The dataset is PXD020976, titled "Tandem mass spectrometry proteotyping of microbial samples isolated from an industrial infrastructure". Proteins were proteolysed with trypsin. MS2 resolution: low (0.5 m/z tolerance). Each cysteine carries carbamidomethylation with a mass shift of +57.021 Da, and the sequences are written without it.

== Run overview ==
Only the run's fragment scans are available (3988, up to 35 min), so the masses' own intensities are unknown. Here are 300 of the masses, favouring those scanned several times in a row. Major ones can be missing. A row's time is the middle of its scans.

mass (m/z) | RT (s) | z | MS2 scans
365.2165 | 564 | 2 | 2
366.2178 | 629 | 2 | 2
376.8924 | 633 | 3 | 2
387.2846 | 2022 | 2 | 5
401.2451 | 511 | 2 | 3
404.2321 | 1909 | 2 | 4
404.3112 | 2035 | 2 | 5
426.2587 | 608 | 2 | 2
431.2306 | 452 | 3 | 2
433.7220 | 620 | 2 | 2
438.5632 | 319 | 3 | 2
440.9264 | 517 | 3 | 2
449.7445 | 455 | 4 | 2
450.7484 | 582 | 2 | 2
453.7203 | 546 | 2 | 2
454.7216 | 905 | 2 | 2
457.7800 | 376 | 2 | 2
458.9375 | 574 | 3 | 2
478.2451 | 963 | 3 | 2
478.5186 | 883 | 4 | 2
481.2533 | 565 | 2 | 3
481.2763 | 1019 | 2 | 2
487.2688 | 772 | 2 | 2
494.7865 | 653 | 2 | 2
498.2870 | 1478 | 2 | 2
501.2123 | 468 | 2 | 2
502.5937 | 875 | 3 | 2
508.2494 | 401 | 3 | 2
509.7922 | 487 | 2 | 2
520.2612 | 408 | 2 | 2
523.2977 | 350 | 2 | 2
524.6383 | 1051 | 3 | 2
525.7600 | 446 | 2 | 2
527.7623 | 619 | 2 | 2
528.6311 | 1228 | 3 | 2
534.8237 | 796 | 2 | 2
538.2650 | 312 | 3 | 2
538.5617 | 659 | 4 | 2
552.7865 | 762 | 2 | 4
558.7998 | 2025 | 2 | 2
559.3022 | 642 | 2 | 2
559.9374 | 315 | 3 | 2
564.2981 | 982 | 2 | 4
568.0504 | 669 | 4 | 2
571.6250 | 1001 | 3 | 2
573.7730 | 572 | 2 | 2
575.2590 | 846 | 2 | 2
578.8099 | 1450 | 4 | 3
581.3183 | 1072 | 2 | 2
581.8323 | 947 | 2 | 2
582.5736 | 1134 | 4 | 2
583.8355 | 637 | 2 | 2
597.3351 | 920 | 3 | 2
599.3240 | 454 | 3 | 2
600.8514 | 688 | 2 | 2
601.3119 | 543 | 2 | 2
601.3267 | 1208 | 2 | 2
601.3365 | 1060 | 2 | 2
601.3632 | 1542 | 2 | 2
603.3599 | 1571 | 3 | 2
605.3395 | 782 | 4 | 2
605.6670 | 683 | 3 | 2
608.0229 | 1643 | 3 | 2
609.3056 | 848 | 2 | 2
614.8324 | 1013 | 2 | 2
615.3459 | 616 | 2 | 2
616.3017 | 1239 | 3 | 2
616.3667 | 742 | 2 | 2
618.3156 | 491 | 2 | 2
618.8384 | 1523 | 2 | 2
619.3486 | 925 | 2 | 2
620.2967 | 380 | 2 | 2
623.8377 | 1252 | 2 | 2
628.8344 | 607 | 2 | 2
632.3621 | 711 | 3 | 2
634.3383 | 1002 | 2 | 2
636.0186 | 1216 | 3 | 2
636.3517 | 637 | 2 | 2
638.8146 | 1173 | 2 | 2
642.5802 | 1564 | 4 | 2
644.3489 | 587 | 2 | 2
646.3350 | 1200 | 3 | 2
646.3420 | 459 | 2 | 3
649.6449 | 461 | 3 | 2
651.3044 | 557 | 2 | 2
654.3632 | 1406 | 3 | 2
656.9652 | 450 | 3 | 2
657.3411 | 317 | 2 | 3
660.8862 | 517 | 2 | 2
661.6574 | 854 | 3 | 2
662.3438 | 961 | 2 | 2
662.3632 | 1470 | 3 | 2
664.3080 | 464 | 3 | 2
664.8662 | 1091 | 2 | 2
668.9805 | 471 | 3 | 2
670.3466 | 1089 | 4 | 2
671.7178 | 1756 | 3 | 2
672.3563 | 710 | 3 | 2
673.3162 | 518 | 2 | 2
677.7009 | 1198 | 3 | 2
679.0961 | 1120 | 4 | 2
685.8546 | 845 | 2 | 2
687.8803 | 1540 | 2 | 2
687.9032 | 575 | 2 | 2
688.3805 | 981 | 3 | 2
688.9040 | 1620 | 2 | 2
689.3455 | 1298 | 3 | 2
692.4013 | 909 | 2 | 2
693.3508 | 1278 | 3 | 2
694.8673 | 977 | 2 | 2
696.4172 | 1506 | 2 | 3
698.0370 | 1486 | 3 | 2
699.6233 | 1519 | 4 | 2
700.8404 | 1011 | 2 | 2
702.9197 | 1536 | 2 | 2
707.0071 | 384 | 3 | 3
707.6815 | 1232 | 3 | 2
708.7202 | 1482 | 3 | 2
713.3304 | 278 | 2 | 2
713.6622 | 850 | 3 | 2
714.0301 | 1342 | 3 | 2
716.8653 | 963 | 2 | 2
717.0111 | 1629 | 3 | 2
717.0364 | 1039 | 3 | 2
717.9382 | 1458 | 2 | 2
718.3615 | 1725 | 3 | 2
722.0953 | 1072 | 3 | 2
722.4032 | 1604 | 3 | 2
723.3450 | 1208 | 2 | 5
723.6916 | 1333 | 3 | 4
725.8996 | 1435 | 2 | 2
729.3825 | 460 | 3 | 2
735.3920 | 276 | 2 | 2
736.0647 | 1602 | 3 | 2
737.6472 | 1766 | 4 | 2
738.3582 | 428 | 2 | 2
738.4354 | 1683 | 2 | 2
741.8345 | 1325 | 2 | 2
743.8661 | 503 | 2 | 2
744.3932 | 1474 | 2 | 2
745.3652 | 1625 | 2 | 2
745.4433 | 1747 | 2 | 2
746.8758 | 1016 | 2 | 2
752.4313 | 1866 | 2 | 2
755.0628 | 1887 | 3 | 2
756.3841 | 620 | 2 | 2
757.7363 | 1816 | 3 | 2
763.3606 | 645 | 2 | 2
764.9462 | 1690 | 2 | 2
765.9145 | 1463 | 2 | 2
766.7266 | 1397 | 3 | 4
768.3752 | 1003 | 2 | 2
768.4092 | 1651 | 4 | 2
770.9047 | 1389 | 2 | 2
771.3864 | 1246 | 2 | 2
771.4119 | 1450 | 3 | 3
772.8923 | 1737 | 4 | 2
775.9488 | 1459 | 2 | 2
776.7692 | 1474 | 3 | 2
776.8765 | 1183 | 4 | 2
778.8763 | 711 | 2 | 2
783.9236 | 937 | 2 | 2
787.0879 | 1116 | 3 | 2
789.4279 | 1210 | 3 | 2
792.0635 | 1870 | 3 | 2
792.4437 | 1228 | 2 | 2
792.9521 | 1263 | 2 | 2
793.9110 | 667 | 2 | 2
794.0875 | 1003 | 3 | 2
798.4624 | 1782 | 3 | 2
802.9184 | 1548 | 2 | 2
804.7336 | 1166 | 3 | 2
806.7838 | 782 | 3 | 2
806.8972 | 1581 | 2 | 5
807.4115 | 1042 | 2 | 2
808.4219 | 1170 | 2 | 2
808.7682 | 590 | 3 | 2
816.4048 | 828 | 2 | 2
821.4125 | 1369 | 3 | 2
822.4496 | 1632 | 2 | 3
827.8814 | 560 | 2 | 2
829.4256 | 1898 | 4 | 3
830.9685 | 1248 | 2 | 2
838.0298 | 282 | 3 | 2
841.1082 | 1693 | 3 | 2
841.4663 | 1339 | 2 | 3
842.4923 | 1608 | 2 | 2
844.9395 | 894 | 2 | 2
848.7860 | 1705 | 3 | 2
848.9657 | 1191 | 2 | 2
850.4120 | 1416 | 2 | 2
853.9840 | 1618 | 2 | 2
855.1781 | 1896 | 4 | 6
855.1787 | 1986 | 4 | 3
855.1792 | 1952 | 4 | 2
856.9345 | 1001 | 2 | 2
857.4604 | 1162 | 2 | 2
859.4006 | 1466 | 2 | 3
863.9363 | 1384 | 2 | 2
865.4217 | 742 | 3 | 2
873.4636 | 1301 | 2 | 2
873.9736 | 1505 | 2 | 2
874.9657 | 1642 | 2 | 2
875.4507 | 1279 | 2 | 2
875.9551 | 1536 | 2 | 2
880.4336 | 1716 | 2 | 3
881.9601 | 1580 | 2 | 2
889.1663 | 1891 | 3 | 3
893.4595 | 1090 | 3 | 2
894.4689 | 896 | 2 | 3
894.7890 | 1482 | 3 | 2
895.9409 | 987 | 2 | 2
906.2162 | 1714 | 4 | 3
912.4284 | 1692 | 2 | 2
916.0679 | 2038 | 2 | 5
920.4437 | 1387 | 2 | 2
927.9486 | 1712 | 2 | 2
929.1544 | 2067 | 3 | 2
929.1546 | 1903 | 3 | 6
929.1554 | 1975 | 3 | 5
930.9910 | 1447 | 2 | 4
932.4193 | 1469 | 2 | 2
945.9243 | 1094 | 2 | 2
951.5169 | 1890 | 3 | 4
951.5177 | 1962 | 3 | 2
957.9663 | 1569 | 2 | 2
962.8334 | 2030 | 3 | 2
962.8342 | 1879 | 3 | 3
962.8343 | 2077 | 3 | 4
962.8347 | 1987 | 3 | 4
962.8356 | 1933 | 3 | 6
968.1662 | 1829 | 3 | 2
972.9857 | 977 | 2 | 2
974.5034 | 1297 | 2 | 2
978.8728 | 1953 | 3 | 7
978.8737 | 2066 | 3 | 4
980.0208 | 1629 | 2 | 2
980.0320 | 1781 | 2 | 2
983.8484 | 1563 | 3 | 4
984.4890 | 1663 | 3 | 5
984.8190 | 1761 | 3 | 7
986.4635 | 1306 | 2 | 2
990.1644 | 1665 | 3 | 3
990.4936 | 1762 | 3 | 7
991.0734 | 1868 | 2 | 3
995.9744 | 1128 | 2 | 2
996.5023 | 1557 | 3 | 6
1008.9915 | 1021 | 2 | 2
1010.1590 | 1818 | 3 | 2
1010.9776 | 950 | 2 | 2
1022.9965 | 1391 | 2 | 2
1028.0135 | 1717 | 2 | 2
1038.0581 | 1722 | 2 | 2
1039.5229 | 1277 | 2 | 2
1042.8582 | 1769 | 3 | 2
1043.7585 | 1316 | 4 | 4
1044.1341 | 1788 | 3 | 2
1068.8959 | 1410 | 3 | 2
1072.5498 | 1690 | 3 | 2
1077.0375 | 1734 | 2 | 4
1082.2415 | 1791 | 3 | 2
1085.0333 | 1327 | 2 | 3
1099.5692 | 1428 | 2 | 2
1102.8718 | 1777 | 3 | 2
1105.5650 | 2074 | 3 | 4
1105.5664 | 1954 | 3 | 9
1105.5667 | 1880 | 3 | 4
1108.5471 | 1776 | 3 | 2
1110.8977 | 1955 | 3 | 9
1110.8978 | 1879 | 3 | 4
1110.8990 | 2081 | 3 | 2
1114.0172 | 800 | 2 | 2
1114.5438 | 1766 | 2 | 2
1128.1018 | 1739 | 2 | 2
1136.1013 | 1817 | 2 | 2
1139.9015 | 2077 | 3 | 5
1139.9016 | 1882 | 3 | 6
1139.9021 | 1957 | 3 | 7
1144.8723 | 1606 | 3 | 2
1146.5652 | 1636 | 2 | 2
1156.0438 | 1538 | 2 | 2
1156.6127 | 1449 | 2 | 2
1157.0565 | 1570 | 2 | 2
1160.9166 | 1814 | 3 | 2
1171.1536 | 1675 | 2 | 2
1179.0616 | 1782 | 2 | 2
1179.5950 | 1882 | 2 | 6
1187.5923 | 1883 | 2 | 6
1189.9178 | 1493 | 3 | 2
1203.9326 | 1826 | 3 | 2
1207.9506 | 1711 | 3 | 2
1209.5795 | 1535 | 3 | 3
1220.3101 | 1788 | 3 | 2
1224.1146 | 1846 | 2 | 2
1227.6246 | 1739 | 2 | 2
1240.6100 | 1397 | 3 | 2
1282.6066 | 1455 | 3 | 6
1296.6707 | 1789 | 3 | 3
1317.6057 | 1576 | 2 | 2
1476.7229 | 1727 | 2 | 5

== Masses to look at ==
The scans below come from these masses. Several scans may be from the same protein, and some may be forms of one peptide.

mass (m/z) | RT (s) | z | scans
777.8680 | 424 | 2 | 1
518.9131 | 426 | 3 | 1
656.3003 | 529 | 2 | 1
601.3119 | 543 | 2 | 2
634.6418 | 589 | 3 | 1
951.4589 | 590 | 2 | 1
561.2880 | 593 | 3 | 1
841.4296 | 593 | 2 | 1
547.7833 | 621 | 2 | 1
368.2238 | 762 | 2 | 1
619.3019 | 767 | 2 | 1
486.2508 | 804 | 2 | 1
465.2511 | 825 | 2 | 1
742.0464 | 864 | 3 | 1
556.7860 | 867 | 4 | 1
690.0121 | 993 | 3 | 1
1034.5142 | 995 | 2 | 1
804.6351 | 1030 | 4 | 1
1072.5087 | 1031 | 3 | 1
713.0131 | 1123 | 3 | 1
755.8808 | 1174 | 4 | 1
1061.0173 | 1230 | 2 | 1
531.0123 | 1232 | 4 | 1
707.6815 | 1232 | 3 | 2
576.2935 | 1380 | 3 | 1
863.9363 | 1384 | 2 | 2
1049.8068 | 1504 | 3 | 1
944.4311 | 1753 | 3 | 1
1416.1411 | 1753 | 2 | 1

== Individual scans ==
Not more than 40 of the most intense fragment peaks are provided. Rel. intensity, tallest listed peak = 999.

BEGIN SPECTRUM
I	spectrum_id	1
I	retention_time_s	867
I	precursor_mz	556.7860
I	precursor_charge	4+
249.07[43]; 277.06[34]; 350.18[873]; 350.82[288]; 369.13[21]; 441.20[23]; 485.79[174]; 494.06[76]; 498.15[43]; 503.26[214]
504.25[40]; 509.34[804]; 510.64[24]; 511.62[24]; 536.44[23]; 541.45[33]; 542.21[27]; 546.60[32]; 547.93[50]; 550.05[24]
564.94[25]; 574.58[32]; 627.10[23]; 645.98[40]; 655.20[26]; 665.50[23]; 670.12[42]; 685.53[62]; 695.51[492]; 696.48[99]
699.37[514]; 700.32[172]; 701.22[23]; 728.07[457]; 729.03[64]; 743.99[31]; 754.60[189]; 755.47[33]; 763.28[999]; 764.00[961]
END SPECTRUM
Best hit: RTDGRPQLFGPGDGAPVNVDR
ID confidence: 0.90
Other candidates: none close
From: TonB-dependent receptor BfrD (bfrD, A0ABM9IQM6, Ralstonia pickettii)
Marked peaks:
ion	m/z
y6++	350.18
b14+++	485.79
y4	503.26
y4 13C	504.25
b15+++	509.34
b10++	564.94
y6	699.37
y6 13C	700.32
b14++	728.07
b15-H2O++	754.60
b15++	763.28

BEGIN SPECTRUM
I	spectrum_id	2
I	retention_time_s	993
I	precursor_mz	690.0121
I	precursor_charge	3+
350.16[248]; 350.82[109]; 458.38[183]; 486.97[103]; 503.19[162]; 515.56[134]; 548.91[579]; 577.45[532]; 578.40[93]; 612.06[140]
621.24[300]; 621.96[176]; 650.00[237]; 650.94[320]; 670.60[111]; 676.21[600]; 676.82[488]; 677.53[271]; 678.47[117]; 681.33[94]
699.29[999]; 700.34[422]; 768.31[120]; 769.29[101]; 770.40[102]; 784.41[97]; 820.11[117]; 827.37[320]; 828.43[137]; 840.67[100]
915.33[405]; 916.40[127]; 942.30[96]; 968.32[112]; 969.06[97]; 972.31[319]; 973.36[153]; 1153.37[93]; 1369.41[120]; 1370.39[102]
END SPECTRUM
Relative to scan 1, this peptide measures about 156.10 Da lighter. The peaks in common include that scan's y4, y6 and y6++. Moved by the same mass, divided by the ion's charge: that scan's b10++ to 486.97 (b9++ here), b14++ to 650.00 (b13++ here).
Best hit: TDGRPQLFGPGDGAPVNVDR
ID confidence: 0.99
Other candidates: none close
From: TonB-dependent receptor BfrD (bfrD, A0ABM9IQM6, Ralstonia pickettii)
Marked peaks:
ion	m/z
y6++	350.16
b8++	458.38
b9++	486.97
y4	503.19
y11++	548.91
y12++	577.45
b12++	621.24
b13++	650.00
y13++	650.94
b14-H2O++	676.21
y6-H2O	681.33
y6	699.29
y6 13C	700.34
b7	768.31
y7	770.40
y16++	820.11
y8	827.37
y8 13C	828.43
b17++	840.67
b8	915.33
b8 13C	916.40
y9	942.30
b9	972.31
b9 13C	973.36
y12	1153.37

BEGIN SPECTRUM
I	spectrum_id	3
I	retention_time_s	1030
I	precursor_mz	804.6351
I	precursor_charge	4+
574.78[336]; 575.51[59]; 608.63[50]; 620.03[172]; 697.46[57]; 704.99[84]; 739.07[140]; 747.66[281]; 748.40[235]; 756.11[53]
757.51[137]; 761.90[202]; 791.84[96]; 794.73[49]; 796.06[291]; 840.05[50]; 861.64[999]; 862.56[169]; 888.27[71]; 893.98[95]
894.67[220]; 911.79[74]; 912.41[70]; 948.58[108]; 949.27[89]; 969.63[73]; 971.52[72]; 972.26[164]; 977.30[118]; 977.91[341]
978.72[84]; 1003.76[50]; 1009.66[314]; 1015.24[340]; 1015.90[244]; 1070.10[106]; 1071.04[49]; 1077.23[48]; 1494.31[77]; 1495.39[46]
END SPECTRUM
Best hit: ATLSYYHLQSNDTPDTGIPYNNGTFNRR
ID confidence: 0.99
Other candidates: none close
From: TonB-dependent receptor BfrD (bfrD, A0ABM9IQM6, Ralstonia pickettii)
Marked peaks:
ion	m/z
y15+++	574.78
y10++	620.03
b12++	697.46
y12++	704.99
b13++	747.66
b14++	796.06
y15++	861.64
y23+++	893.98
y16++	911.79
y24+++	948.58
b8	949.27
y17++	969.63
y25+++	977.30
y26+++	1015.24
y19++	1070.10
b9	1077.23
b13	1494.31
b13 13C	1495.39

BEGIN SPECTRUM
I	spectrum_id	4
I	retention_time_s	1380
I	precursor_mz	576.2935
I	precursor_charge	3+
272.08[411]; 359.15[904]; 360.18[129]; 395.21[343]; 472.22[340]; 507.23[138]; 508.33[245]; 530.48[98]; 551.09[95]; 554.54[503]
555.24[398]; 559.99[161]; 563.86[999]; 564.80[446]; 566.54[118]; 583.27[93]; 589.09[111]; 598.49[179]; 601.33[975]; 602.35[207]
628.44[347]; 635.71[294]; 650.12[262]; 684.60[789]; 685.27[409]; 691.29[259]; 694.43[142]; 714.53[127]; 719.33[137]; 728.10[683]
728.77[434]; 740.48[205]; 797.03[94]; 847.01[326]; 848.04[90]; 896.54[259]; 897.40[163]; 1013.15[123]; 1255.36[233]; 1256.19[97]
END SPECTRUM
Best hit: TQSAYVFDTIELSPR
ID confidence: 0.99
Other candidates: none close
From: TonB-dependent receptor BfrD (bfrD, A0ABM9IQM6, Ralstonia pickettii)
Marked peaks:
ion	m/z
y2	272.08
y3	359.15
y3 13C	360.18
y4	472.22
b9++	507.23
b5	551.09
b10++	563.86
y5-H2O	583.27
y10++	589.09
y5	601.33
y5 13C	602.35
b11++	628.44
b6	650.12
b12++	684.60
y6	714.53
b13-H2O++	719.33
b13++	728.10
y13-H2O++	740.48

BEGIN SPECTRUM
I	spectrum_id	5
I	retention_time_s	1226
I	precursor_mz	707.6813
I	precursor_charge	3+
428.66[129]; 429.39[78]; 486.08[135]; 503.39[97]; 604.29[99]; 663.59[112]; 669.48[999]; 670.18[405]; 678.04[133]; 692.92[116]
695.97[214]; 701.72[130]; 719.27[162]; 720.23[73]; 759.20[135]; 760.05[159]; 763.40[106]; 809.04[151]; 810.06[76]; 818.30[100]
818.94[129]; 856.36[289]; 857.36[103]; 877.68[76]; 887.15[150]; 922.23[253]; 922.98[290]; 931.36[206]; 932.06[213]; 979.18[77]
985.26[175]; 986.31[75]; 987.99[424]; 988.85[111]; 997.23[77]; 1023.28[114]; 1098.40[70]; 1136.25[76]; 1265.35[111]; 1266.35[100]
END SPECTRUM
Best hit: DRVDMGTFTLEHDVSSALK
ID confidence: 0.99
Other candidates: none close
From: TonB-dependent receptor BfrD (bfrD, A0ABM9IQM6, Ralstonia pickettii)
Marked peaks:
ion	m/z
y8++	428.66
b4	486.08
y6	604.29
y18+++	669.48
y7	719.27
y7 13C	720.23
b13++	759.20
b14++	809.04
y15++	818.30
y8	856.36
y8 13C	857.36
b8	922.23
b17++	931.36
y9	985.26
y9 13C	986.31
b18++	987.99
b9	1023.28
y10	1098.40
b10	1136.25
b11	1265.35
b11 13C	1266.35

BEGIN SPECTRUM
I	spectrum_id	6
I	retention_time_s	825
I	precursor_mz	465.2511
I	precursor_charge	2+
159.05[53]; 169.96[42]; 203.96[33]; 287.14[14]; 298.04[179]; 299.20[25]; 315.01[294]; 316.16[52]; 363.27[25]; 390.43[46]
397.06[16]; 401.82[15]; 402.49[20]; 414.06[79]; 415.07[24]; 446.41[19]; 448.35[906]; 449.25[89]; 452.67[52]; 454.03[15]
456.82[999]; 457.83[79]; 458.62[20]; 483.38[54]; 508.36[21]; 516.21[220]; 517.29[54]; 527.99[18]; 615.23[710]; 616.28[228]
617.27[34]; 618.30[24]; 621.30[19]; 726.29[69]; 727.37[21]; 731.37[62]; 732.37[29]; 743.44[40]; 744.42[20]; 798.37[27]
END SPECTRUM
Best hit: WQVNGGLR
ID confidence: 0.99
Other candidates: none close
From: TonB-dependent receptor BfrD (bfrD, A0ABM9IQM6, Ralstonia pickettii)
Marked peaks:
ion	m/z
b2-NH3	298.04
b2	315.01
b3-NH3	397.06
b3	414.06
b3 13C	415.07
y5	516.21
y5 13C	517.29
y6	615.23
y6 13C	616.28
y7-NH3	726.29
y7	743.44
y7 13C	744.42

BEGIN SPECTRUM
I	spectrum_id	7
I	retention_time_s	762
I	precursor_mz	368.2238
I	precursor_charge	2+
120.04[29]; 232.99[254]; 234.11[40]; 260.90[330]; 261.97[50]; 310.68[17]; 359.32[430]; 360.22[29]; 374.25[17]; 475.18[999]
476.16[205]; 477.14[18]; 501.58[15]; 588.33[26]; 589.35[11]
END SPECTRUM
Best hit: FITGGLK
ID confidence: 0.99
Other candidates: none close
From: TonB-dependent receptor BfrD (bfrD, A0ABM9IQM6, Ralstonia pickettii)
Marked peaks:
ion	m/z
a2	232.99
b2	260.90
parent-H2O++	359.32
y5	475.18
y6	588.33

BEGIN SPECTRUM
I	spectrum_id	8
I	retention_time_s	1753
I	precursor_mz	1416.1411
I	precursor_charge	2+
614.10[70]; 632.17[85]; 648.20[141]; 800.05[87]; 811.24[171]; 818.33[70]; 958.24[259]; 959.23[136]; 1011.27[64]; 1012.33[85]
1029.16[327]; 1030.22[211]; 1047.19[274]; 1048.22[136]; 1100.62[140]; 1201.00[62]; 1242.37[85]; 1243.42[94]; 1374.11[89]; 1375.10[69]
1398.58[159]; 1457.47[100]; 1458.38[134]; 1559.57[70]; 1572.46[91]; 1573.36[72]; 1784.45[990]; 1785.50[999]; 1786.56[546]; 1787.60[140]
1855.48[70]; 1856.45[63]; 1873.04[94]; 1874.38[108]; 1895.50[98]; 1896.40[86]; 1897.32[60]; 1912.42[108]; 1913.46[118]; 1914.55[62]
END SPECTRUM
Best hit: TSQDTVWTQPDDSQGNIFYGMVWR
ID confidence: 0.90
Other candidates: none close
From: TonB-dependent receptor BfrD (bfrD, A0ABM9IQM6, Ralstonia pickettii)
Marked peaks:
ion	m/z
b6-H2O	614.10
b6	632.17
y5	648.20
b7-H2O	800.05
y6	811.24
b7	818.33
y7	958.24
y7 13C	959.23
b9-H2O	1029.16
b9	1047.19
b9 13C	1048.22
y18++	1100.62
y20++	1201.00
y10 or b11-NH3	1242.37
b12	1374.11
b12 13C	1375.10
y12	1457.47
y13	1572.46
y13 13C	1573.36
y15	1784.45
y15 13C	1785.50
b17-H2O	1855.48
y16-NH3	1895.50
y16-NH3 13C	1896.40
y16	1912.42
y16 13C	1913.46

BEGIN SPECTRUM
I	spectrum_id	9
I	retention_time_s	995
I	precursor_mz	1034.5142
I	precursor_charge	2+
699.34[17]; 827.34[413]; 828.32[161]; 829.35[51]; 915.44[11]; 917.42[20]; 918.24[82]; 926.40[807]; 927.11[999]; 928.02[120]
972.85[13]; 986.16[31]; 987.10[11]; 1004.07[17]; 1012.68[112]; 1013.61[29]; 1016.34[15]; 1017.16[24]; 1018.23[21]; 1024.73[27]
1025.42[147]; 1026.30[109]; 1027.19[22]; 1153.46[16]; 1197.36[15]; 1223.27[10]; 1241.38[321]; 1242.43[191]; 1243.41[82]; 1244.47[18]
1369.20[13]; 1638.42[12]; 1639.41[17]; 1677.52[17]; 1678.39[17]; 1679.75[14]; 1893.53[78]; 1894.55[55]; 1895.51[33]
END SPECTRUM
Best hit: TDGRPQLFGPGDGAPVNVDR
ID confidence: 0.90
Other candidates: none close
From: TonB-dependent receptor BfrD (bfrD, A0ABM9IQM6, Ralstonia pickettii)
Marked peaks:
ion	m/z
y8	827.34
y8 13C	828.32
y18++	926.40
parent-H2O++	1025.42
b12	1241.38
b12 13C	1242.43
b17	1679.75
b19	1893.53
b19 13C	1894.55

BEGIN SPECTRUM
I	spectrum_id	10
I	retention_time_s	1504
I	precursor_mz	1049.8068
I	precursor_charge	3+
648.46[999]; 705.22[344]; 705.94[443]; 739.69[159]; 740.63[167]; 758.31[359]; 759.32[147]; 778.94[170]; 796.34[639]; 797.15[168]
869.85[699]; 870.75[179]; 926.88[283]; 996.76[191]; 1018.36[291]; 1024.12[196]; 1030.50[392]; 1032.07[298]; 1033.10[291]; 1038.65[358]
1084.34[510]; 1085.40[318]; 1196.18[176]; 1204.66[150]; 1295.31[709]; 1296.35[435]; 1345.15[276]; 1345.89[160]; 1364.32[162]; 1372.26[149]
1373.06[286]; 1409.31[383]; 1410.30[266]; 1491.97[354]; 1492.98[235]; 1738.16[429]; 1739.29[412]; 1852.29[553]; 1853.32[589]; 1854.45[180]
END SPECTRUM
Best hit: CPNGIGAAGGYNCADLFNPNPNDPWAGSIK
ID confidence: 0.60
Other candidates: none close
From: TonB-dependent receptor BfrD (bfrD, A0ABM9IQM6, Ralstonia pickettii), if the peptide is right
Marked peaks:
ion	m/z
y13++	705.22
b15++	739.69
y7	758.31
y7 13C	759.32
y14++	778.94
b16++	796.34
b17++	869.85
b18++	926.88
b11	1018.36
b20++	1032.07
y10	1084.34
y10 13C	1085.40
y12	1295.31
y12 13C	1296.35
b26++	1373.06
y13	1409.31
y13 13C	1410.30
b29-H2O++	1491.97

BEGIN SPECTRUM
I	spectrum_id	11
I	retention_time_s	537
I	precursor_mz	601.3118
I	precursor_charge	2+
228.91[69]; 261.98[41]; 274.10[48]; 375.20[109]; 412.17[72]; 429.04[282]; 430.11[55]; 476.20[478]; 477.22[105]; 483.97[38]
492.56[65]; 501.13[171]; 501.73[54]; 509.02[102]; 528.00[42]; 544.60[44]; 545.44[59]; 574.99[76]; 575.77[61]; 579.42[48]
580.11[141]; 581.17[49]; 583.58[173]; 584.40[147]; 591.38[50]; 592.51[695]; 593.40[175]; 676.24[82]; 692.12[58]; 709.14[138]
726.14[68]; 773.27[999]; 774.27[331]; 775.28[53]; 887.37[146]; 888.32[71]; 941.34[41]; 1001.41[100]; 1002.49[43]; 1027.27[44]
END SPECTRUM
Best hit: LSNNPAETTVR
ID confidence: 0.99
Other candidates: none close
From: TonB-dependent receptor BfrD (bfrD, A0ABM9IQM6, Ralstonia pickettii)
Marked peaks:
ion	m/z
y2	274.10
y3	375.20
b4-NH3	412.17
b4	429.04
b4 13C	430.11
y4	476.20
y4 13C	477.22
y9++	501.13
y10++	544.60
b6-NH3	580.11
b6-NH3 13C	581.17
parent-H2O++	592.51
y6	676.24
b7-NH3	709.14
b7	726.14
y7	773.27
y7 13C	774.27
y8	887.37
y8 13C	888.32
y9	1001.41
y9 13C	1002.49
b10	1027.27

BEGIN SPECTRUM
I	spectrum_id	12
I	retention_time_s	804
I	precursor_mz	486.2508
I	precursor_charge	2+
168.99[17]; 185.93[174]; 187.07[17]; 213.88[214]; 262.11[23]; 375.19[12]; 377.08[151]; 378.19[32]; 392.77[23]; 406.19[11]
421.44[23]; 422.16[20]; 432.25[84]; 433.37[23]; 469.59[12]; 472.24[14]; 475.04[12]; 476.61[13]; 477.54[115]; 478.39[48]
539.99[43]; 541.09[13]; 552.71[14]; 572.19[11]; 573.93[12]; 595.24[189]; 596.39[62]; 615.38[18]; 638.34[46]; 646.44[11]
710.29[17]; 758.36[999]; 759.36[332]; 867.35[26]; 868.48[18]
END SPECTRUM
Best hit: NVYYGLSR
ID confidence: 0.99
Other candidates: none close
From: TonB-dependent receptor BfrD (bfrD, A0ABM9IQM6, Ralstonia pickettii)
Marked peaks:
ion	m/z
a2	185.93
b2	213.88
y2	262.11
y3	375.19
b3	377.08
b3 13C	378.19
y4	432.25
y4 13C	433.37
y5	595.24
y5 13C	596.39
b6	710.29
y6	758.36
y6 13C	759.36

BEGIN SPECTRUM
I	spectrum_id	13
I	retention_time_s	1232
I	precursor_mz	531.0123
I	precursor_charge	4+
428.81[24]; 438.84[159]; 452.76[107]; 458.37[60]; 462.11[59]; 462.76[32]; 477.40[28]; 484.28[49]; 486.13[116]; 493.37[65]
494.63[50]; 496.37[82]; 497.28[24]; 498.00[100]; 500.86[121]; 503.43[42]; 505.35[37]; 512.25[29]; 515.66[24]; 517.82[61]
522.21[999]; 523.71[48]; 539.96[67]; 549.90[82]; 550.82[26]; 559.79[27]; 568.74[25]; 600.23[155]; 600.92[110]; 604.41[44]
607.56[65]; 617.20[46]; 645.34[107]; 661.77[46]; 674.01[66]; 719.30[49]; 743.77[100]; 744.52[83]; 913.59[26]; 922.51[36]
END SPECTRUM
Same neutral mass as scan 5, at another charge and at about the same time. The peaks in common include that scan's b4, y6 and y7.
Best hit: DRVDMGTFTLEHDVSSALK
ID confidence: 0.99
Other candidates: none close
From: TonB-dependent receptor BfrD (bfrD, A0ABM9IQM6, Ralstonia pickettii)
Marked peaks:
ion	m/z
b4	486.13
y9++	493.37
y5	505.35
b9++	512.25
y10++	549.90
y11++ or b5-NH3	600.23
y6	604.41
b5	617.20
y7	719.30
y14-H2O++	743.77

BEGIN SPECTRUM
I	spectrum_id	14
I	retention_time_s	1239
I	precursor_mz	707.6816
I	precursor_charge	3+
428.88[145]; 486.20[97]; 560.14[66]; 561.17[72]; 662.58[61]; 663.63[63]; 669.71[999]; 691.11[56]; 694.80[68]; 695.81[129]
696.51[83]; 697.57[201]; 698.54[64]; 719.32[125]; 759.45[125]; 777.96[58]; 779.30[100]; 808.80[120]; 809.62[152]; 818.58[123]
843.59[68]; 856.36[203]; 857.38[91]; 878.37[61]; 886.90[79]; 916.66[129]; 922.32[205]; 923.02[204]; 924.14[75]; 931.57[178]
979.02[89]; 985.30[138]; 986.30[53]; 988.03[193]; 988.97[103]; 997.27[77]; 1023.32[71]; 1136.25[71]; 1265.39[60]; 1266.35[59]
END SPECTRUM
Same precursor as scan 5 and at about the same time. Recurring here: scan 5's b17++, b18++, y7, y8, y8++, y9, y15++ and y18+++.
Best hit: DRVDMGTFTLEHDVSSALK
ID confidence: 0.99
Other candidates: none close
From: TonB-dependent receptor BfrD (bfrD, A0ABM9IQM6, Ralstonia pickettii)
Marked peaks:
ion	m/z
y8++	428.88
b4	486.20
y18+++	669.71
y7	719.32
b13++	759.45
b14++	808.80
y15++	818.58
y8	856.36
y8 13C	857.38
b16-H2O++	886.90
b8	922.32
b17++	931.57
b18-H2O++	979.02
y9	985.30
y9 13C	986.30
b18++	988.03
b9	1023.32
b11	1265.39
b11 13C	1266.35

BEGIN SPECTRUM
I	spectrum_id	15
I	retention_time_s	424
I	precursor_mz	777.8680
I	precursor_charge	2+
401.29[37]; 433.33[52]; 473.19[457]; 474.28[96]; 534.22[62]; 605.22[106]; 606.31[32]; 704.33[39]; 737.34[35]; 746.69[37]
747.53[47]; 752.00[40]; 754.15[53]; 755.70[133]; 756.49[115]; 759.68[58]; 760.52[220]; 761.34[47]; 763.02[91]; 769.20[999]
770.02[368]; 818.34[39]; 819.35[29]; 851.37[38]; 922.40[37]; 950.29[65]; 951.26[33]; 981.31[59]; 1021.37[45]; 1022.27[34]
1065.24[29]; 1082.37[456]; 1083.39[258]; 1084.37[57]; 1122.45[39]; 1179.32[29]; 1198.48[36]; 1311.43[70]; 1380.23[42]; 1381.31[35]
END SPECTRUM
Best hit: SRNDTYNVATGSNR
ID confidence: 0.99
Other candidates: none close
From: TonB-dependent receptor BfrD (bfrD, A0ABM9IQM6, Ralstonia pickettii)
Marked peaks:
ion	m/z
y4	433.33
b4	473.19
b4 13C	474.28
y5	534.22
y6	605.22
y6 13C	606.31
y7	704.33
b6	737.34
parent-H2O++	769.20
y8	818.34
b7	851.37
a8	922.40
b8	950.29
b8 13C	951.26
y9	981.31
b9	1021.37
b9 13C	1022.27
y10	1082.37
y10 13C	1083.39
b10	1122.45
y12	1311.43

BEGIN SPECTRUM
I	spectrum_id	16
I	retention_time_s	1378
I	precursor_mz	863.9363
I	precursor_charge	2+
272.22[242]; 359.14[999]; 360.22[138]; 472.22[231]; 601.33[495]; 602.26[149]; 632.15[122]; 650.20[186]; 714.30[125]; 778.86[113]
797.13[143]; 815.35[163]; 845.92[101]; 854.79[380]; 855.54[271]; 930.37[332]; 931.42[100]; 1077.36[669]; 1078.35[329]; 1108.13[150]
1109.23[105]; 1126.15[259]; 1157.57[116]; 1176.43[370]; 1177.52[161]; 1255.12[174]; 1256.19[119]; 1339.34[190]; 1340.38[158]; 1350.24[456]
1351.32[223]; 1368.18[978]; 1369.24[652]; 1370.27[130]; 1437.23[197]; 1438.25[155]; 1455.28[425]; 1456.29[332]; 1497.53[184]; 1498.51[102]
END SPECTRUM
The same neutral mass as scan 4, in a different charge state and at about the same time. The peaks in common include scan 4's b6, y2, y3, y4, y5 and y6.
Best hit: TQSAYVFDTIELSPR
ID confidence: 0.99
Other candidates: none close
From: TonB-dependent receptor BfrD (bfrD, A0ABM9IQM6, Ralstonia pickettii)
Marked peaks:
ion	m/z
y2	272.22
y3	359.14
y3 13C	360.22
y4	472.22
y5	601.33
y5 13C	602.26
b6-H2O	632.15
b6	650.20
y6	714.30
b7	797.13
y7	815.35
parent-H2O++	854.79
y8	930.37
y8 13C	931.42
y9	1077.36
y9 13C	1078.35
b10	1126.15
y10	1176.43
y10 13C	1177.52
y11	1339.34
y11 13C	1340.38
b13	1455.28
b13 13C	1456.29
y13	1497.53
y13 13C	1498.51

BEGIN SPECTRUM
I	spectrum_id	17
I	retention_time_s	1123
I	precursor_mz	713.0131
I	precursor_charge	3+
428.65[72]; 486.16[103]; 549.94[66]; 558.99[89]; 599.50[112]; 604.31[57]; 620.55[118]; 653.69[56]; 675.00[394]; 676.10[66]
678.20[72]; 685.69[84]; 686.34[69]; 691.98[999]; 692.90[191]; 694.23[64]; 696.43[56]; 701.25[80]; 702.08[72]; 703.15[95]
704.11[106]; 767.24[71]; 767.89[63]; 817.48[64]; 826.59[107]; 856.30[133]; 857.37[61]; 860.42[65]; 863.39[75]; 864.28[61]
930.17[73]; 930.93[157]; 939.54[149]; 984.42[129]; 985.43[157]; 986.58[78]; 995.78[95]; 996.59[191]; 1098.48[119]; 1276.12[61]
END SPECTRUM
Compared with scan 14, this peptide measures about 15.99 Da heavier. The peaks in common include that scan's b4, y8, y8++ and y9. Moved by the same mass, divided by the ion's charge: scan 14's b13++ to 767.24, b17++ to 939.54, b18++ to 995.78, y15++ to 826.59, y18+++ to 675.00.
Best hit: DRVDM(ox)GTFTLEHDVSSALK
ID confidence: 0.90
Other candidates: none close
From: TonB-dependent receptor BfrD (bfrD, A0ABM9IQM6, Ralstonia pickettii)
Marked peaks:
ion	m/z
y8++	428.65
b4	486.16
y10++	549.94
y6	604.31
y18+++	675.00
b13++	767.24
y15++	826.59
y8	856.30
y8 13C	857.37
b15++	860.42
b17++	939.54
y9	985.43
y9 13C	986.58
b18++	995.78
y10	1098.48

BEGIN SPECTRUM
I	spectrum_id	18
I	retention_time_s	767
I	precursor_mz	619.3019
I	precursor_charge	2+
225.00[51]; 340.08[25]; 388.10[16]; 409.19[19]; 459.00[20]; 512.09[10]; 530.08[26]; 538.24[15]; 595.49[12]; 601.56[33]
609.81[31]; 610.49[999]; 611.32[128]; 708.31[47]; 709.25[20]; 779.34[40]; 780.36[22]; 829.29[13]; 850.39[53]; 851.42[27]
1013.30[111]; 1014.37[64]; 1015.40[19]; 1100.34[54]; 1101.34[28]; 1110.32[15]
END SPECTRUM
Best hit: HSYAAGLEFSR
ID confidence: 0.99
Other candidates: none close
From: TonB-dependent receptor BfrD (bfrD, A0ABM9IQM6, Ralstonia pickettii)
Marked peaks:
ion	m/z
b2	225.00
b3	388.10
y3	409.19
b4	459.00
b5	530.08
y4	538.24
parent-H2O++	610.49
y6	708.31
y6 13C	709.25
y7	779.34
y7 13C	780.36
b8	829.29
y8	850.39
y8 13C	851.42
y9	1013.30
y9 13C	1014.37
y10	1100.34
y10 13C	1101.34

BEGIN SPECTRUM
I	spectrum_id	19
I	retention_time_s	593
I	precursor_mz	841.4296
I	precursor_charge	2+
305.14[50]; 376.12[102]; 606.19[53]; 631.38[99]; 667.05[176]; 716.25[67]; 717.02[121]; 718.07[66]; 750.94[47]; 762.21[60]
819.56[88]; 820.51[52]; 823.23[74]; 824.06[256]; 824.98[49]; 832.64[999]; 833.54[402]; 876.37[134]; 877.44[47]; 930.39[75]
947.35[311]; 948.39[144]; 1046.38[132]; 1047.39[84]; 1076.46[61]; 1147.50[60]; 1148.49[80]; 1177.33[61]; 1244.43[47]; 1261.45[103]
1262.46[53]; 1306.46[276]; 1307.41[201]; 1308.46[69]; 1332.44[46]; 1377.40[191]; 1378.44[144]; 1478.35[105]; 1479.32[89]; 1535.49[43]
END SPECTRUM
Best hit: YSVANTVANRTEATGK
ID confidence: 0.99
Other candidates: none close
From: TonB-dependent receptor BfrD (bfrD, A0ABM9IQM6, Ralstonia pickettii)
Marked peaks:
ion	m/z
y3	305.14
y4	376.12
y6	606.19
y12++	631.38
y13++	667.05
y14++	716.25
y15-H2O++	750.94
y7	762.21
parent-H2O++	832.64
y8	876.37
y8 13C	877.44
y9-NH3	930.39
y9	947.35
y9 13C	948.39
y10	1046.38
y10 13C	1047.39
b10	1076.46
y11	1147.50
b11	1177.33
y12-NH3	1244.43
y12	1261.45
y12 13C	1262.46
b12	1306.46
b12 13C	1307.41
y13	1332.44
b13	1377.40
b13 13C	1378.44
b14	1478.35
b14 13C	1479.32
b15	1535.49

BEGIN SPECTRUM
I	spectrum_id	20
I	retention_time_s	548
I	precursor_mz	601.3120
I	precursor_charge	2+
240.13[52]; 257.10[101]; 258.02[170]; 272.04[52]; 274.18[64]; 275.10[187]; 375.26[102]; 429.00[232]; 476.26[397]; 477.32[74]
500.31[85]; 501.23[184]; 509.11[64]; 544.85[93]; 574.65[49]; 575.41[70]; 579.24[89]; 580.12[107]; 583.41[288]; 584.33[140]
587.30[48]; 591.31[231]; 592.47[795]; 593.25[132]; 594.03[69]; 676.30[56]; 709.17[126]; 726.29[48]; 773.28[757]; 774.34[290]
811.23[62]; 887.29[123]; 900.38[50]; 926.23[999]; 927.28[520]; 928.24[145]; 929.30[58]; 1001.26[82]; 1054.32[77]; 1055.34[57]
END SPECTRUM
The same precursor as scan 11 and at about the same time. Recurring here: that scan's y3, y4, y6, y7, y8, y9, y9++ and y10++.
Best hit: LSNNPAETTVR
ID confidence: 0.99
Other candidates: none close
From: TonB-dependent receptor BfrD (bfrD, A0ABM9IQM6, Ralstonia pickettii)
Marked peaks:
ion	m/z
y2-NH3	257.10
y2	274.18
y3	375.26
b4	429.00
y4	476.26
y4 13C	477.32
y9++	501.23
b5-NH3	509.11
y10++	544.85
b6-H2O	579.24
b6-NH3	580.12
y5-H2O	587.30
parent-H2O++	592.47
y6	676.30
b7-NH3	709.17
b7	726.29
y7	773.28
y7 13C	774.34
y8	887.29
a9	900.38
y9	1001.26

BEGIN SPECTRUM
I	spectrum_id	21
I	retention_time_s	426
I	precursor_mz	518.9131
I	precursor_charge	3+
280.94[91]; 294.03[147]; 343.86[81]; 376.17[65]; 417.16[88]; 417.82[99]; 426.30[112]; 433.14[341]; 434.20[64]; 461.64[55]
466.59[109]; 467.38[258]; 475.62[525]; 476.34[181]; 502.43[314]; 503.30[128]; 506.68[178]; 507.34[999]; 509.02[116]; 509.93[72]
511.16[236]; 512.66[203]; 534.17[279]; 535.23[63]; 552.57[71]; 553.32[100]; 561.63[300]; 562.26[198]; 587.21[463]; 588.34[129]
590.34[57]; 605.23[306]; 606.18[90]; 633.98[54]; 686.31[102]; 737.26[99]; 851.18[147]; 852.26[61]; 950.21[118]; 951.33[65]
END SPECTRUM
Same neutral mass as scan 15, at another charge and at about the same time. Shared peaks include scan 15's b6, b7, y4, y5 and y6.
Best hit: SRNDTYNVATGSNR
ID confidence: 0.99
Other candidates: none close
From: TonB-dependent receptor BfrD (bfrD, A0ABM9IQM6, Ralstonia pickettii)
Marked peaks:
ion	m/z
y3	376.17
b7-H2O++	417.16
b7++	426.30
y4	433.14
y4 13C	434.20
b8++	475.62
b9-H2O++	502.43
b9++	511.16
y5	534.17
y5 13C	535.23
b10++	561.63
y6-H2O	587.21
y6-H2O 13C	588.34
y6	605.23
y6 13C	606.18
b12++	633.98
y7-H2O	686.31
b6	737.26
b7	851.18
b7 13C	852.26

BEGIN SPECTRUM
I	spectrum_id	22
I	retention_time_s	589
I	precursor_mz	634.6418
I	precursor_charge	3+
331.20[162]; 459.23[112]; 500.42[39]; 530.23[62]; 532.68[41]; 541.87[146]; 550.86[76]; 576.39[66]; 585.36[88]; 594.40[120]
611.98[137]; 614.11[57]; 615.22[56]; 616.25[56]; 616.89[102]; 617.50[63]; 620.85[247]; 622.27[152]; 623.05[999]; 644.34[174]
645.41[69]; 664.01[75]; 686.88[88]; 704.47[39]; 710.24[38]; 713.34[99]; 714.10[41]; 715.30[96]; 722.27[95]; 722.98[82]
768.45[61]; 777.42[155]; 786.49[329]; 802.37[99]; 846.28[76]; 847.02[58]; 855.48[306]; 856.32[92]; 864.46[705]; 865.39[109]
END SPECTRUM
Best hit: FDRYSASATTSANAQGVR
ID confidence: 0.99
Other candidates: none close
From: TonB-dependent receptor BfrD (bfrD, A0ABM9IQM6, Ralstonia pickettii)
Marked peaks:
ion	m/z
y3	331.20
y4	459.23
b9++	500.42
y5	530.23
b10++	550.86
b11-H2O++	585.36
b11++	594.40
y13++	617.50
b12-H2O++	620.85
y6	644.34
y6 13C	645.41
b13++	686.88
b14-H2O++	713.34
y7	715.30
b14++ or b6-H2O	722.27
b15-H2O++	777.42
b15++	786.49
y8	802.37
b17-H2O++	855.48
b17++	864.46

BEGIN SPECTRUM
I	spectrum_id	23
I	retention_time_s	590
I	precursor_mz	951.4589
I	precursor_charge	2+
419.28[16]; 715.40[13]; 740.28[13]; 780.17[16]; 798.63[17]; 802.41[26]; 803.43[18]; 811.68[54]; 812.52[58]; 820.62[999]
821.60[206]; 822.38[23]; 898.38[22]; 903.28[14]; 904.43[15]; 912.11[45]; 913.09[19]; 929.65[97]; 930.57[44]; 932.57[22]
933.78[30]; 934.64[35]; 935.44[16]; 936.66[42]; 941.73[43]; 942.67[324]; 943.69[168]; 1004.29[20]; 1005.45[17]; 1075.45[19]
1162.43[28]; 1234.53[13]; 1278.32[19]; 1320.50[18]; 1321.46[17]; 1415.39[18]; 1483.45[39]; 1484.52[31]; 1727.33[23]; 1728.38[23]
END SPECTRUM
Best hit: FDRYSASATTSANAQGVR
ID confidence: 0.99
Other candidates: none close
From: TonB-dependent receptor BfrD (bfrD, A0ABM9IQM6, Ralstonia pickettii)
Marked peaks:
ion	m/z
y8	802.41
y16++	820.62
b8	898.38
parent-H2O++	942.67
y10	1004.29
y12	1162.43
y15	1483.45
y15 13C	1484.52

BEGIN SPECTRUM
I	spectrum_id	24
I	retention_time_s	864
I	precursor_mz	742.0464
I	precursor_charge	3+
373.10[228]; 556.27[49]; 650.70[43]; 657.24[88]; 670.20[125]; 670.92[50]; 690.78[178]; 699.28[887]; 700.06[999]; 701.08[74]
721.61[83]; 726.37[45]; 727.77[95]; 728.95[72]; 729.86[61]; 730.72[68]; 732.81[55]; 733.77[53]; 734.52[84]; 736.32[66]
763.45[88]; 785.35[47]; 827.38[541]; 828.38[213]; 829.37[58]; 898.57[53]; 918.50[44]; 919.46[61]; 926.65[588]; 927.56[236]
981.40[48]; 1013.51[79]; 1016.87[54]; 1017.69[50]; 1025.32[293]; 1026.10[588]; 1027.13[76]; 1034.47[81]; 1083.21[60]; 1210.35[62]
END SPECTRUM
Same neutral mass as scan 1, at another charge and at about the same time. Recurring here: scan 1's b14++, b15++ and y6.
Best hit: RTDGRPQLFGPGDGAPVNVDR
ID confidence: 0.90
Other candidates: none close
From: TonB-dependent receptor BfrD (bfrD, A0ABM9IQM6, Ralstonia pickettii)
Marked peaks:
ion	m/z
b3	373.10
b13-NH3++ or b13-H2O++	690.78
y6	699.28
b14++	727.77
b15++	763.45
y8	827.38
y8 13C	828.38
b18++	918.50
y18++	926.65
y10-H2O	981.40
b20++ or y20-H2O++	1025.32
y20++	1034.47

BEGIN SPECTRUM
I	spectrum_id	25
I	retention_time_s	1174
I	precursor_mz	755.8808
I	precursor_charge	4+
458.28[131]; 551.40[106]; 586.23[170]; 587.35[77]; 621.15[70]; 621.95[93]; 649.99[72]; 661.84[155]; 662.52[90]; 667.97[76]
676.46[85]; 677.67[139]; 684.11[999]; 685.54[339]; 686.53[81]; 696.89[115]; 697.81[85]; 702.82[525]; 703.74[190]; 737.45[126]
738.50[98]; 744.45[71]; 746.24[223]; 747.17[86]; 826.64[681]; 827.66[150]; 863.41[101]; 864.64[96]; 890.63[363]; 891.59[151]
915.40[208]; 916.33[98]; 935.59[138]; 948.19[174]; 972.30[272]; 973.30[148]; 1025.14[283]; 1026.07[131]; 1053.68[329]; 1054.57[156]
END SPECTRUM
Against scan 2, the neutral mass is about 952.48 Da heavier. Shared peaks include that scan's b8, b8++, b9, b12++ and b13++. Shifted by that mass, divided by the ion's charge: that scan's y6++ to 826.64 (y14++ here), y11++ to 1025.14 (y19++ here), y12++ to 1053.68 (y20++ here).
Best hit: TDGRPQLFGPGDGAPVNVDRNVYYGLSR
ID confidence: 0.90
Other candidates: none close
From: TonB-dependent receptor BfrD (bfrD, A0ABM9IQM6, Ralstonia pickettii)
Marked peaks:
ion	m/z
b8++	458.28
y14+++	551.40
b12++	621.15
b13++	649.99
b14-H2O++	676.46
b20+++ or y19+++	684.11
b14++	685.54
y20+++	702.82
y14++	826.64
y16++	890.63
b8	915.40
b8 13C	916.33
y26+++	935.59
y17++	948.19
b9	972.30
b9 13C	973.30
y19++	1025.14
y20++	1053.68

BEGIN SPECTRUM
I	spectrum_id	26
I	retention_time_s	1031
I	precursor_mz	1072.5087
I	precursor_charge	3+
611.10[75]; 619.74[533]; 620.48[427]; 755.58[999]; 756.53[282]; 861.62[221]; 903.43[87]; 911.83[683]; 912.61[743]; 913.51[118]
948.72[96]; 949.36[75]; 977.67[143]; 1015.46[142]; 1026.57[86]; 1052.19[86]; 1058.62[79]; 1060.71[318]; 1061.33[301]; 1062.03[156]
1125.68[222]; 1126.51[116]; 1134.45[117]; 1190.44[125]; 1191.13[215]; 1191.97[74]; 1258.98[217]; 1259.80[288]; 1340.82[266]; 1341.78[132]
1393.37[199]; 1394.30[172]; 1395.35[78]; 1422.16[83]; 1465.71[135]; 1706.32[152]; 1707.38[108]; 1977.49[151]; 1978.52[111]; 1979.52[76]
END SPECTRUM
The same neutral mass as scan 3, in a different charge state and at about the same time. Shared peaks include scan 3's b8, y10++, y15++ and y16++.
Best hit: ATLSYYHLQSNDTPDTGIPYNNGTFNRR
ID confidence: 0.90
Other candidates: none close
From: TonB-dependent receptor BfrD (bfrD, A0ABM9IQM6, Ralstonia pickettii)
Marked peaks:
ion	m/z
y10++	619.74
y13++	755.58
y15++	861.62
y16++	911.83
b8	949.36
y18++	1026.57
y19-H2O++	1060.71
y20++	1134.45
y21++	1190.44
y22++	1258.98
y23++	1340.82
b12	1393.37
b12 13C	1394.30
y24++	1422.16
y25++	1465.71
b15	1706.32
b15 13C	1707.38
b18	1977.49
b18 13C	1978.52

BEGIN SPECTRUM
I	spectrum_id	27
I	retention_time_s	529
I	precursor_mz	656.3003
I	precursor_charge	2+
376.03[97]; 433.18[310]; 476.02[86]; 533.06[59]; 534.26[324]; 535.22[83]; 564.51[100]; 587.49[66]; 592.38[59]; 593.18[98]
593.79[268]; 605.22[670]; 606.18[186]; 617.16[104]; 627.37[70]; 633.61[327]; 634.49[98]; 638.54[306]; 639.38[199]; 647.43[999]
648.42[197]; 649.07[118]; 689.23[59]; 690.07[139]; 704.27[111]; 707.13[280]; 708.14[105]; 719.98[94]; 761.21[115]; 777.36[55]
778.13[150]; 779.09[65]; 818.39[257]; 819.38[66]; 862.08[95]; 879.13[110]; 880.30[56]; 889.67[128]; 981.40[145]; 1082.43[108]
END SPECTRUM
Relative to scan 21, this peptide measures about 243.13 Da lighter. Recurring here: scan 21's y3, y4, y5 and y6.
Best hit: NDTYNVATGSNR
ID confidence: 0.99
Other candidates: none close
From: TonB-dependent receptor BfrD (bfrD, A0ABM9IQM6, Ralstonia pickettii)
Marked peaks:
ion	m/z
y3	376.03
y4	433.18
b4-H2O	476.02
y5	534.26
y5 13C	535.22
y6	605.22
y6 13C	606.18
parent-H2O++	647.43
b6-H2O	689.23
b6-NH3	690.07
y7	704.27
b6	707.13
b6 13C	708.14
b7-NH3	761.21
b7	778.13
b7 13C	779.09
y8	818.39
y8 13C	819.38
b8	879.13
b8 13C	880.30
y9	981.40
y10	1082.43

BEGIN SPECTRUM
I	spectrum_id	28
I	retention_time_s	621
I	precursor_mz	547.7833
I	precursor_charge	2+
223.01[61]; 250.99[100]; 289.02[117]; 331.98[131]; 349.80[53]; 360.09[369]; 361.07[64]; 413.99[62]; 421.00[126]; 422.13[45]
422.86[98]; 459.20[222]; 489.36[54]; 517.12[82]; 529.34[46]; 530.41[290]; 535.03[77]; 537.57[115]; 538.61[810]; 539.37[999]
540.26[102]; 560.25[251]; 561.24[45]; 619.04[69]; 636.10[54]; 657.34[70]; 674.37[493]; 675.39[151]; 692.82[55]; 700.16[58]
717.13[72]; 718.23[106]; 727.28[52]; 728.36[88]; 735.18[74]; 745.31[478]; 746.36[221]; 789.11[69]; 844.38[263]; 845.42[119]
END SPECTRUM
Relative to scan 19, the neutral mass is about 587.29 Da lighter. Moved by the same mass: scan 19's y8 to 289.02 (y2 here), y9 to 360.09 (y3 here), y10 to 459.20 (y4 here), y11 to 560.25 (y5 here), y12 to 674.37 (y6 here).
Best hit: YSVANTVANR
ID confidence: 0.99
Other candidates: none close
From: TonB-dependent receptor BfrD (bfrD, A0ABM9IQM6, Ralstonia pickettii)
Marked peaks:
ion	m/z
a2	223.01
b2	250.99
y2	289.02
b3-H2O	331.98
y3	360.09
y3 13C	361.07
b4	421.00
b4 13C	422.13
y8++	422.86
y4	459.20
b5-H2O	517.12
b5	535.03
parent-H2O++	538.61
y5	560.25
y5 13C	561.24
b6	636.10
y6	674.37
y6 13C	675.39
b7-NH3	718.23
y7-H2O	727.28
y7-NH3	728.36
b7	735.18
y7	745.31
y7 13C	746.36
y8	844.38
y8 13C	845.42

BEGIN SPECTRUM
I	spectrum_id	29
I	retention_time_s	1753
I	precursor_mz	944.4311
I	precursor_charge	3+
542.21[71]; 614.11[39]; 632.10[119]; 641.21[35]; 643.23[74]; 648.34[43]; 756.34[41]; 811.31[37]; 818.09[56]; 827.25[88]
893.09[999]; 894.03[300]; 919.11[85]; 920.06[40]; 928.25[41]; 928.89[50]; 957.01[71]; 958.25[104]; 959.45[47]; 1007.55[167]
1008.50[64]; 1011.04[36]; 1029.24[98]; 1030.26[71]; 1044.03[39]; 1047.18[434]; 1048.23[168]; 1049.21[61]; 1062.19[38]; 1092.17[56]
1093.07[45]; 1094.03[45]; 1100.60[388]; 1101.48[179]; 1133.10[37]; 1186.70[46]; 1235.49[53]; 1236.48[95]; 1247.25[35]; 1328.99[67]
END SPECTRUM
Same neutral mass as scan 8, at another charge and at about the same time. Recurring here: scan 8's b6, b7, b9, y6, y7 and y18++.
Best hit: TSQDTVWTQPDDSQGNIFYGMVWR
ID confidence: 0.90
Other candidates: none close
From: TonB-dependent receptor BfrD (bfrD, A0ABM9IQM6, Ralstonia pickettii)
Marked peaks:
ion	m/z
b6-H2O	614.11
b6	632.10
y6	811.31
b7	818.09
y15++	893.09
b8	919.11
b8 13C	920.06
b17-H2O++	928.25
y7	958.25
y17++	1007.55
b9-H2O	1029.24
b9	1047.18
b9 13C	1048.23
y18++	1100.60
b22++	1236.48
b23++	1328.99

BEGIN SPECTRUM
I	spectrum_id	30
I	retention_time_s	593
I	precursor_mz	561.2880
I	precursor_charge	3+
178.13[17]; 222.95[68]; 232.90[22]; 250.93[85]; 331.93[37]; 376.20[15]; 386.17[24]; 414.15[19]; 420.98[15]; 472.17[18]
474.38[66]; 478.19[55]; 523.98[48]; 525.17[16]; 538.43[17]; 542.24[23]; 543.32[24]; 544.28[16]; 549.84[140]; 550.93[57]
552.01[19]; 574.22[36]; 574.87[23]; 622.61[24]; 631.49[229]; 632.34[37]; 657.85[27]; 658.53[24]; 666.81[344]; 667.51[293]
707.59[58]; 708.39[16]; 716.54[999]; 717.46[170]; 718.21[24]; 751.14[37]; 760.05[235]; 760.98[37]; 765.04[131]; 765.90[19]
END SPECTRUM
The same neutral mass as scan 19, in a different charge state and at about the same time. The peaks in common include that scan's y12++, y13++ and y14++.
Best hit: YSVANTVANRTEATGK
ID confidence: 0.99
Other candidates: none close
From: TonB-dependent receptor BfrD (bfrD, A0ABM9IQM6, Ralstonia pickettii)
Marked peaks:
ion	m/z
b2	250.93
y9++	474.38
y10++	523.98
y11++	574.22
y12++	631.49
y13++	666.81
y14++	716.54
y15++	760.05

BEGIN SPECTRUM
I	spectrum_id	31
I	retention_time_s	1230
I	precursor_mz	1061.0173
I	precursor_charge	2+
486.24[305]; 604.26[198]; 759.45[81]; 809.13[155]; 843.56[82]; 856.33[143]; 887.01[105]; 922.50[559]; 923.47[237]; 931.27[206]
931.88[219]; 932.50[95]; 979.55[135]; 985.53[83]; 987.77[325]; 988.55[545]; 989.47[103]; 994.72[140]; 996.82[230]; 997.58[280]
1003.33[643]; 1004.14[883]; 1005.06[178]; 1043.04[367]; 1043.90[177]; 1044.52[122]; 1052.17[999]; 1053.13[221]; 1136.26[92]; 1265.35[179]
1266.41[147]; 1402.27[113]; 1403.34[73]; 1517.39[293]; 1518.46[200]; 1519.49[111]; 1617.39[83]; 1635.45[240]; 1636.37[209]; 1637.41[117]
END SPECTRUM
The same neutral mass as scan 5, in a different charge state and at about the same time. Shared peaks include that scan's b10, b11, b13++, b17++, b18++, y6, y8 and y9.
Best hit: DRVDMGTFTLEHDVSSALK
ID confidence: 0.99
Other candidates: none close
From: TonB-dependent receptor BfrD (bfrD, A0ABM9IQM6, Ralstonia pickettii)
Marked peaks:
ion	m/z
b4	486.24
y6	604.26
b13++	759.45
y8	856.33
b8	922.50
b8 13C	923.47
b17++	931.27
y9	985.53
b18++	987.77
y18++	1003.33
parent-H2O++	1052.17
b10	1136.26
b11	1265.35
b11 13C	1266.41
b13	1517.39
b13 13C	1518.46
y15	1635.45
y15 13C	1636.37

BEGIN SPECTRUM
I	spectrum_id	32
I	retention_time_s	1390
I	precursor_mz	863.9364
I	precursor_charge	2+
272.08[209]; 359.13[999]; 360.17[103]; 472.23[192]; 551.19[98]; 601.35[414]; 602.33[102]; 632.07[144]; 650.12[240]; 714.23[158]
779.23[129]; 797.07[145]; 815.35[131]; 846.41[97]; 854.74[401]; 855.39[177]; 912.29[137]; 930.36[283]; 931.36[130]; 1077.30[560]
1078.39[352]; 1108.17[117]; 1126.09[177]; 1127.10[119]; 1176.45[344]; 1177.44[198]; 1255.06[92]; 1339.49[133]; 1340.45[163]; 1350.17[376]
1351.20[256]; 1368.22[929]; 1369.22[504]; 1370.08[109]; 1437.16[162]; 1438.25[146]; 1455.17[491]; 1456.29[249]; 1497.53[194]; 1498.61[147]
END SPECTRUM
Same precursor as scan 16 and at about the same time. Shared peaks include that scan's y5, y6, y7, y8, y9, y10, y11 and y13.
Best hit: TQSAYVFDTIELSPR
ID confidence: 0.99
Other candidates: none close
From: TonB-dependent receptor BfrD (bfrD, A0ABM9IQM6, Ralstonia pickettii)
Marked peaks:
ion	m/z
y2	272.08
y3	359.13
y3 13C	360.17
y4	472.23
b5	551.19
y5	601.35
y5 13C	602.33
b6-H2O	632.07
b6	650.12
y6	714.23
b7-H2O	779.23
b7	797.07
y7	815.35
parent-H2O++	854.74
b8	912.29
y8	930.36
y8 13C	931.36
y9	1077.30
y9 13C	1078.39
y10	1176.45
y10 13C	1177.44
y11	1339.49
a12	1340.45
b12	1368.22
b12 13C	1369.22
y13	1497.53
y13 13C	1498.61

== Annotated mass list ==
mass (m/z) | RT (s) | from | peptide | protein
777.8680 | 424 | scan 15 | SRNDTYNVATGSNR | bfrD
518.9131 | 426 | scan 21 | SRNDTYNVATGSNR | bfrD
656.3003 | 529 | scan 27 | NDTYNVATGSNR | bfrD
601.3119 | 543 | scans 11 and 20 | LSNNPAETTVR | bfrD
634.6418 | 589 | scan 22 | FDRYSASATTSANAQGVR | bfrD
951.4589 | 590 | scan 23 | FDRYSASATTSANAQGVR | bfrD
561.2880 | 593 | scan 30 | YSVANTVANRTEATGK | bfrD
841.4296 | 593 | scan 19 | YSVANTVANRTEATGK | bfrD
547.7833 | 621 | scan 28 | YSVANTVANR | bfrD
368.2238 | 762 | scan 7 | FITGGLK | bfrD
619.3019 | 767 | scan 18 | HSYAAGLEFSR | bfrD
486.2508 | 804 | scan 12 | NVYYGLSR | bfrD
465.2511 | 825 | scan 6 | WQVNGGLR | bfrD
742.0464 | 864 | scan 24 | RTDGRPQLFGPGDGAPVNVDR | bfrD
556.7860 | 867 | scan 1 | RTDGRPQLFGPGDGAPVNVDR | bfrD
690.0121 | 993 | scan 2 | TDGRPQLFGPGDGAPVNVDR | bfrD
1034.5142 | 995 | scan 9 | TDGRPQLFGPGDGAPVNVDR | bfrD
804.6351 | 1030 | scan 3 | ATLSYYHLQSNDTPDTGIPYNNGTFNRR | bfrD
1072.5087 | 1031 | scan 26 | ATLSYYHLQSNDTPDTGIPYNNGTFNRR | bfrD
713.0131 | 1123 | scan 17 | DRVDM(ox)GTFTLEHDVSSALK | bfrD
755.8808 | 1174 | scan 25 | TDGRPQLFGPGDGAPVNVDRNVYYGLSR | bfrD
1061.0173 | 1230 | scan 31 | DRVDMGTFTLEHDVSSALK | bfrD
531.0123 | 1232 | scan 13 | DRVDMGTFTLEHDVSSALK | bfrD
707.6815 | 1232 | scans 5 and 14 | DRVDMGTFTLEHDVSSALK | bfrD
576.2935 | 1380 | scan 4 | TQSAYVFDTIELSPR | bfrD
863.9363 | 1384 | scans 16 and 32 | TQSAYVFDTIELSPR | bfrD
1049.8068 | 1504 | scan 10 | CPNGIGAAGGYNCADLFNPNPNDPWAGSIK (uncertain) | bfrD, if the peptide is right
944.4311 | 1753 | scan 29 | TSQDTVWTQPDDSQGNIFYGMVWR | bfrD
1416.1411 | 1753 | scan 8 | TSQDTVWTQPDDSQGNIFYGMVWR | bfrD

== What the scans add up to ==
- Scans 1, 2, 3, 4, 5, 6, 7, 8, 9, 11, 12, 13, 14, 15, 16, 17, 18, 19, 20, 21, 22, 23, 24, 25, 26, 27, 28, 29, 30, 31 and 32: 17 peptides of TonB-dependent receptor BfrD (bfrD, A0ABM9IQM6, Ralstonia pickettii). These scans cover residues 249-304, 309-327, 337-360, 366-399, 402-415 and 446-497 of its 759 residues. Scan 10 may belong here too.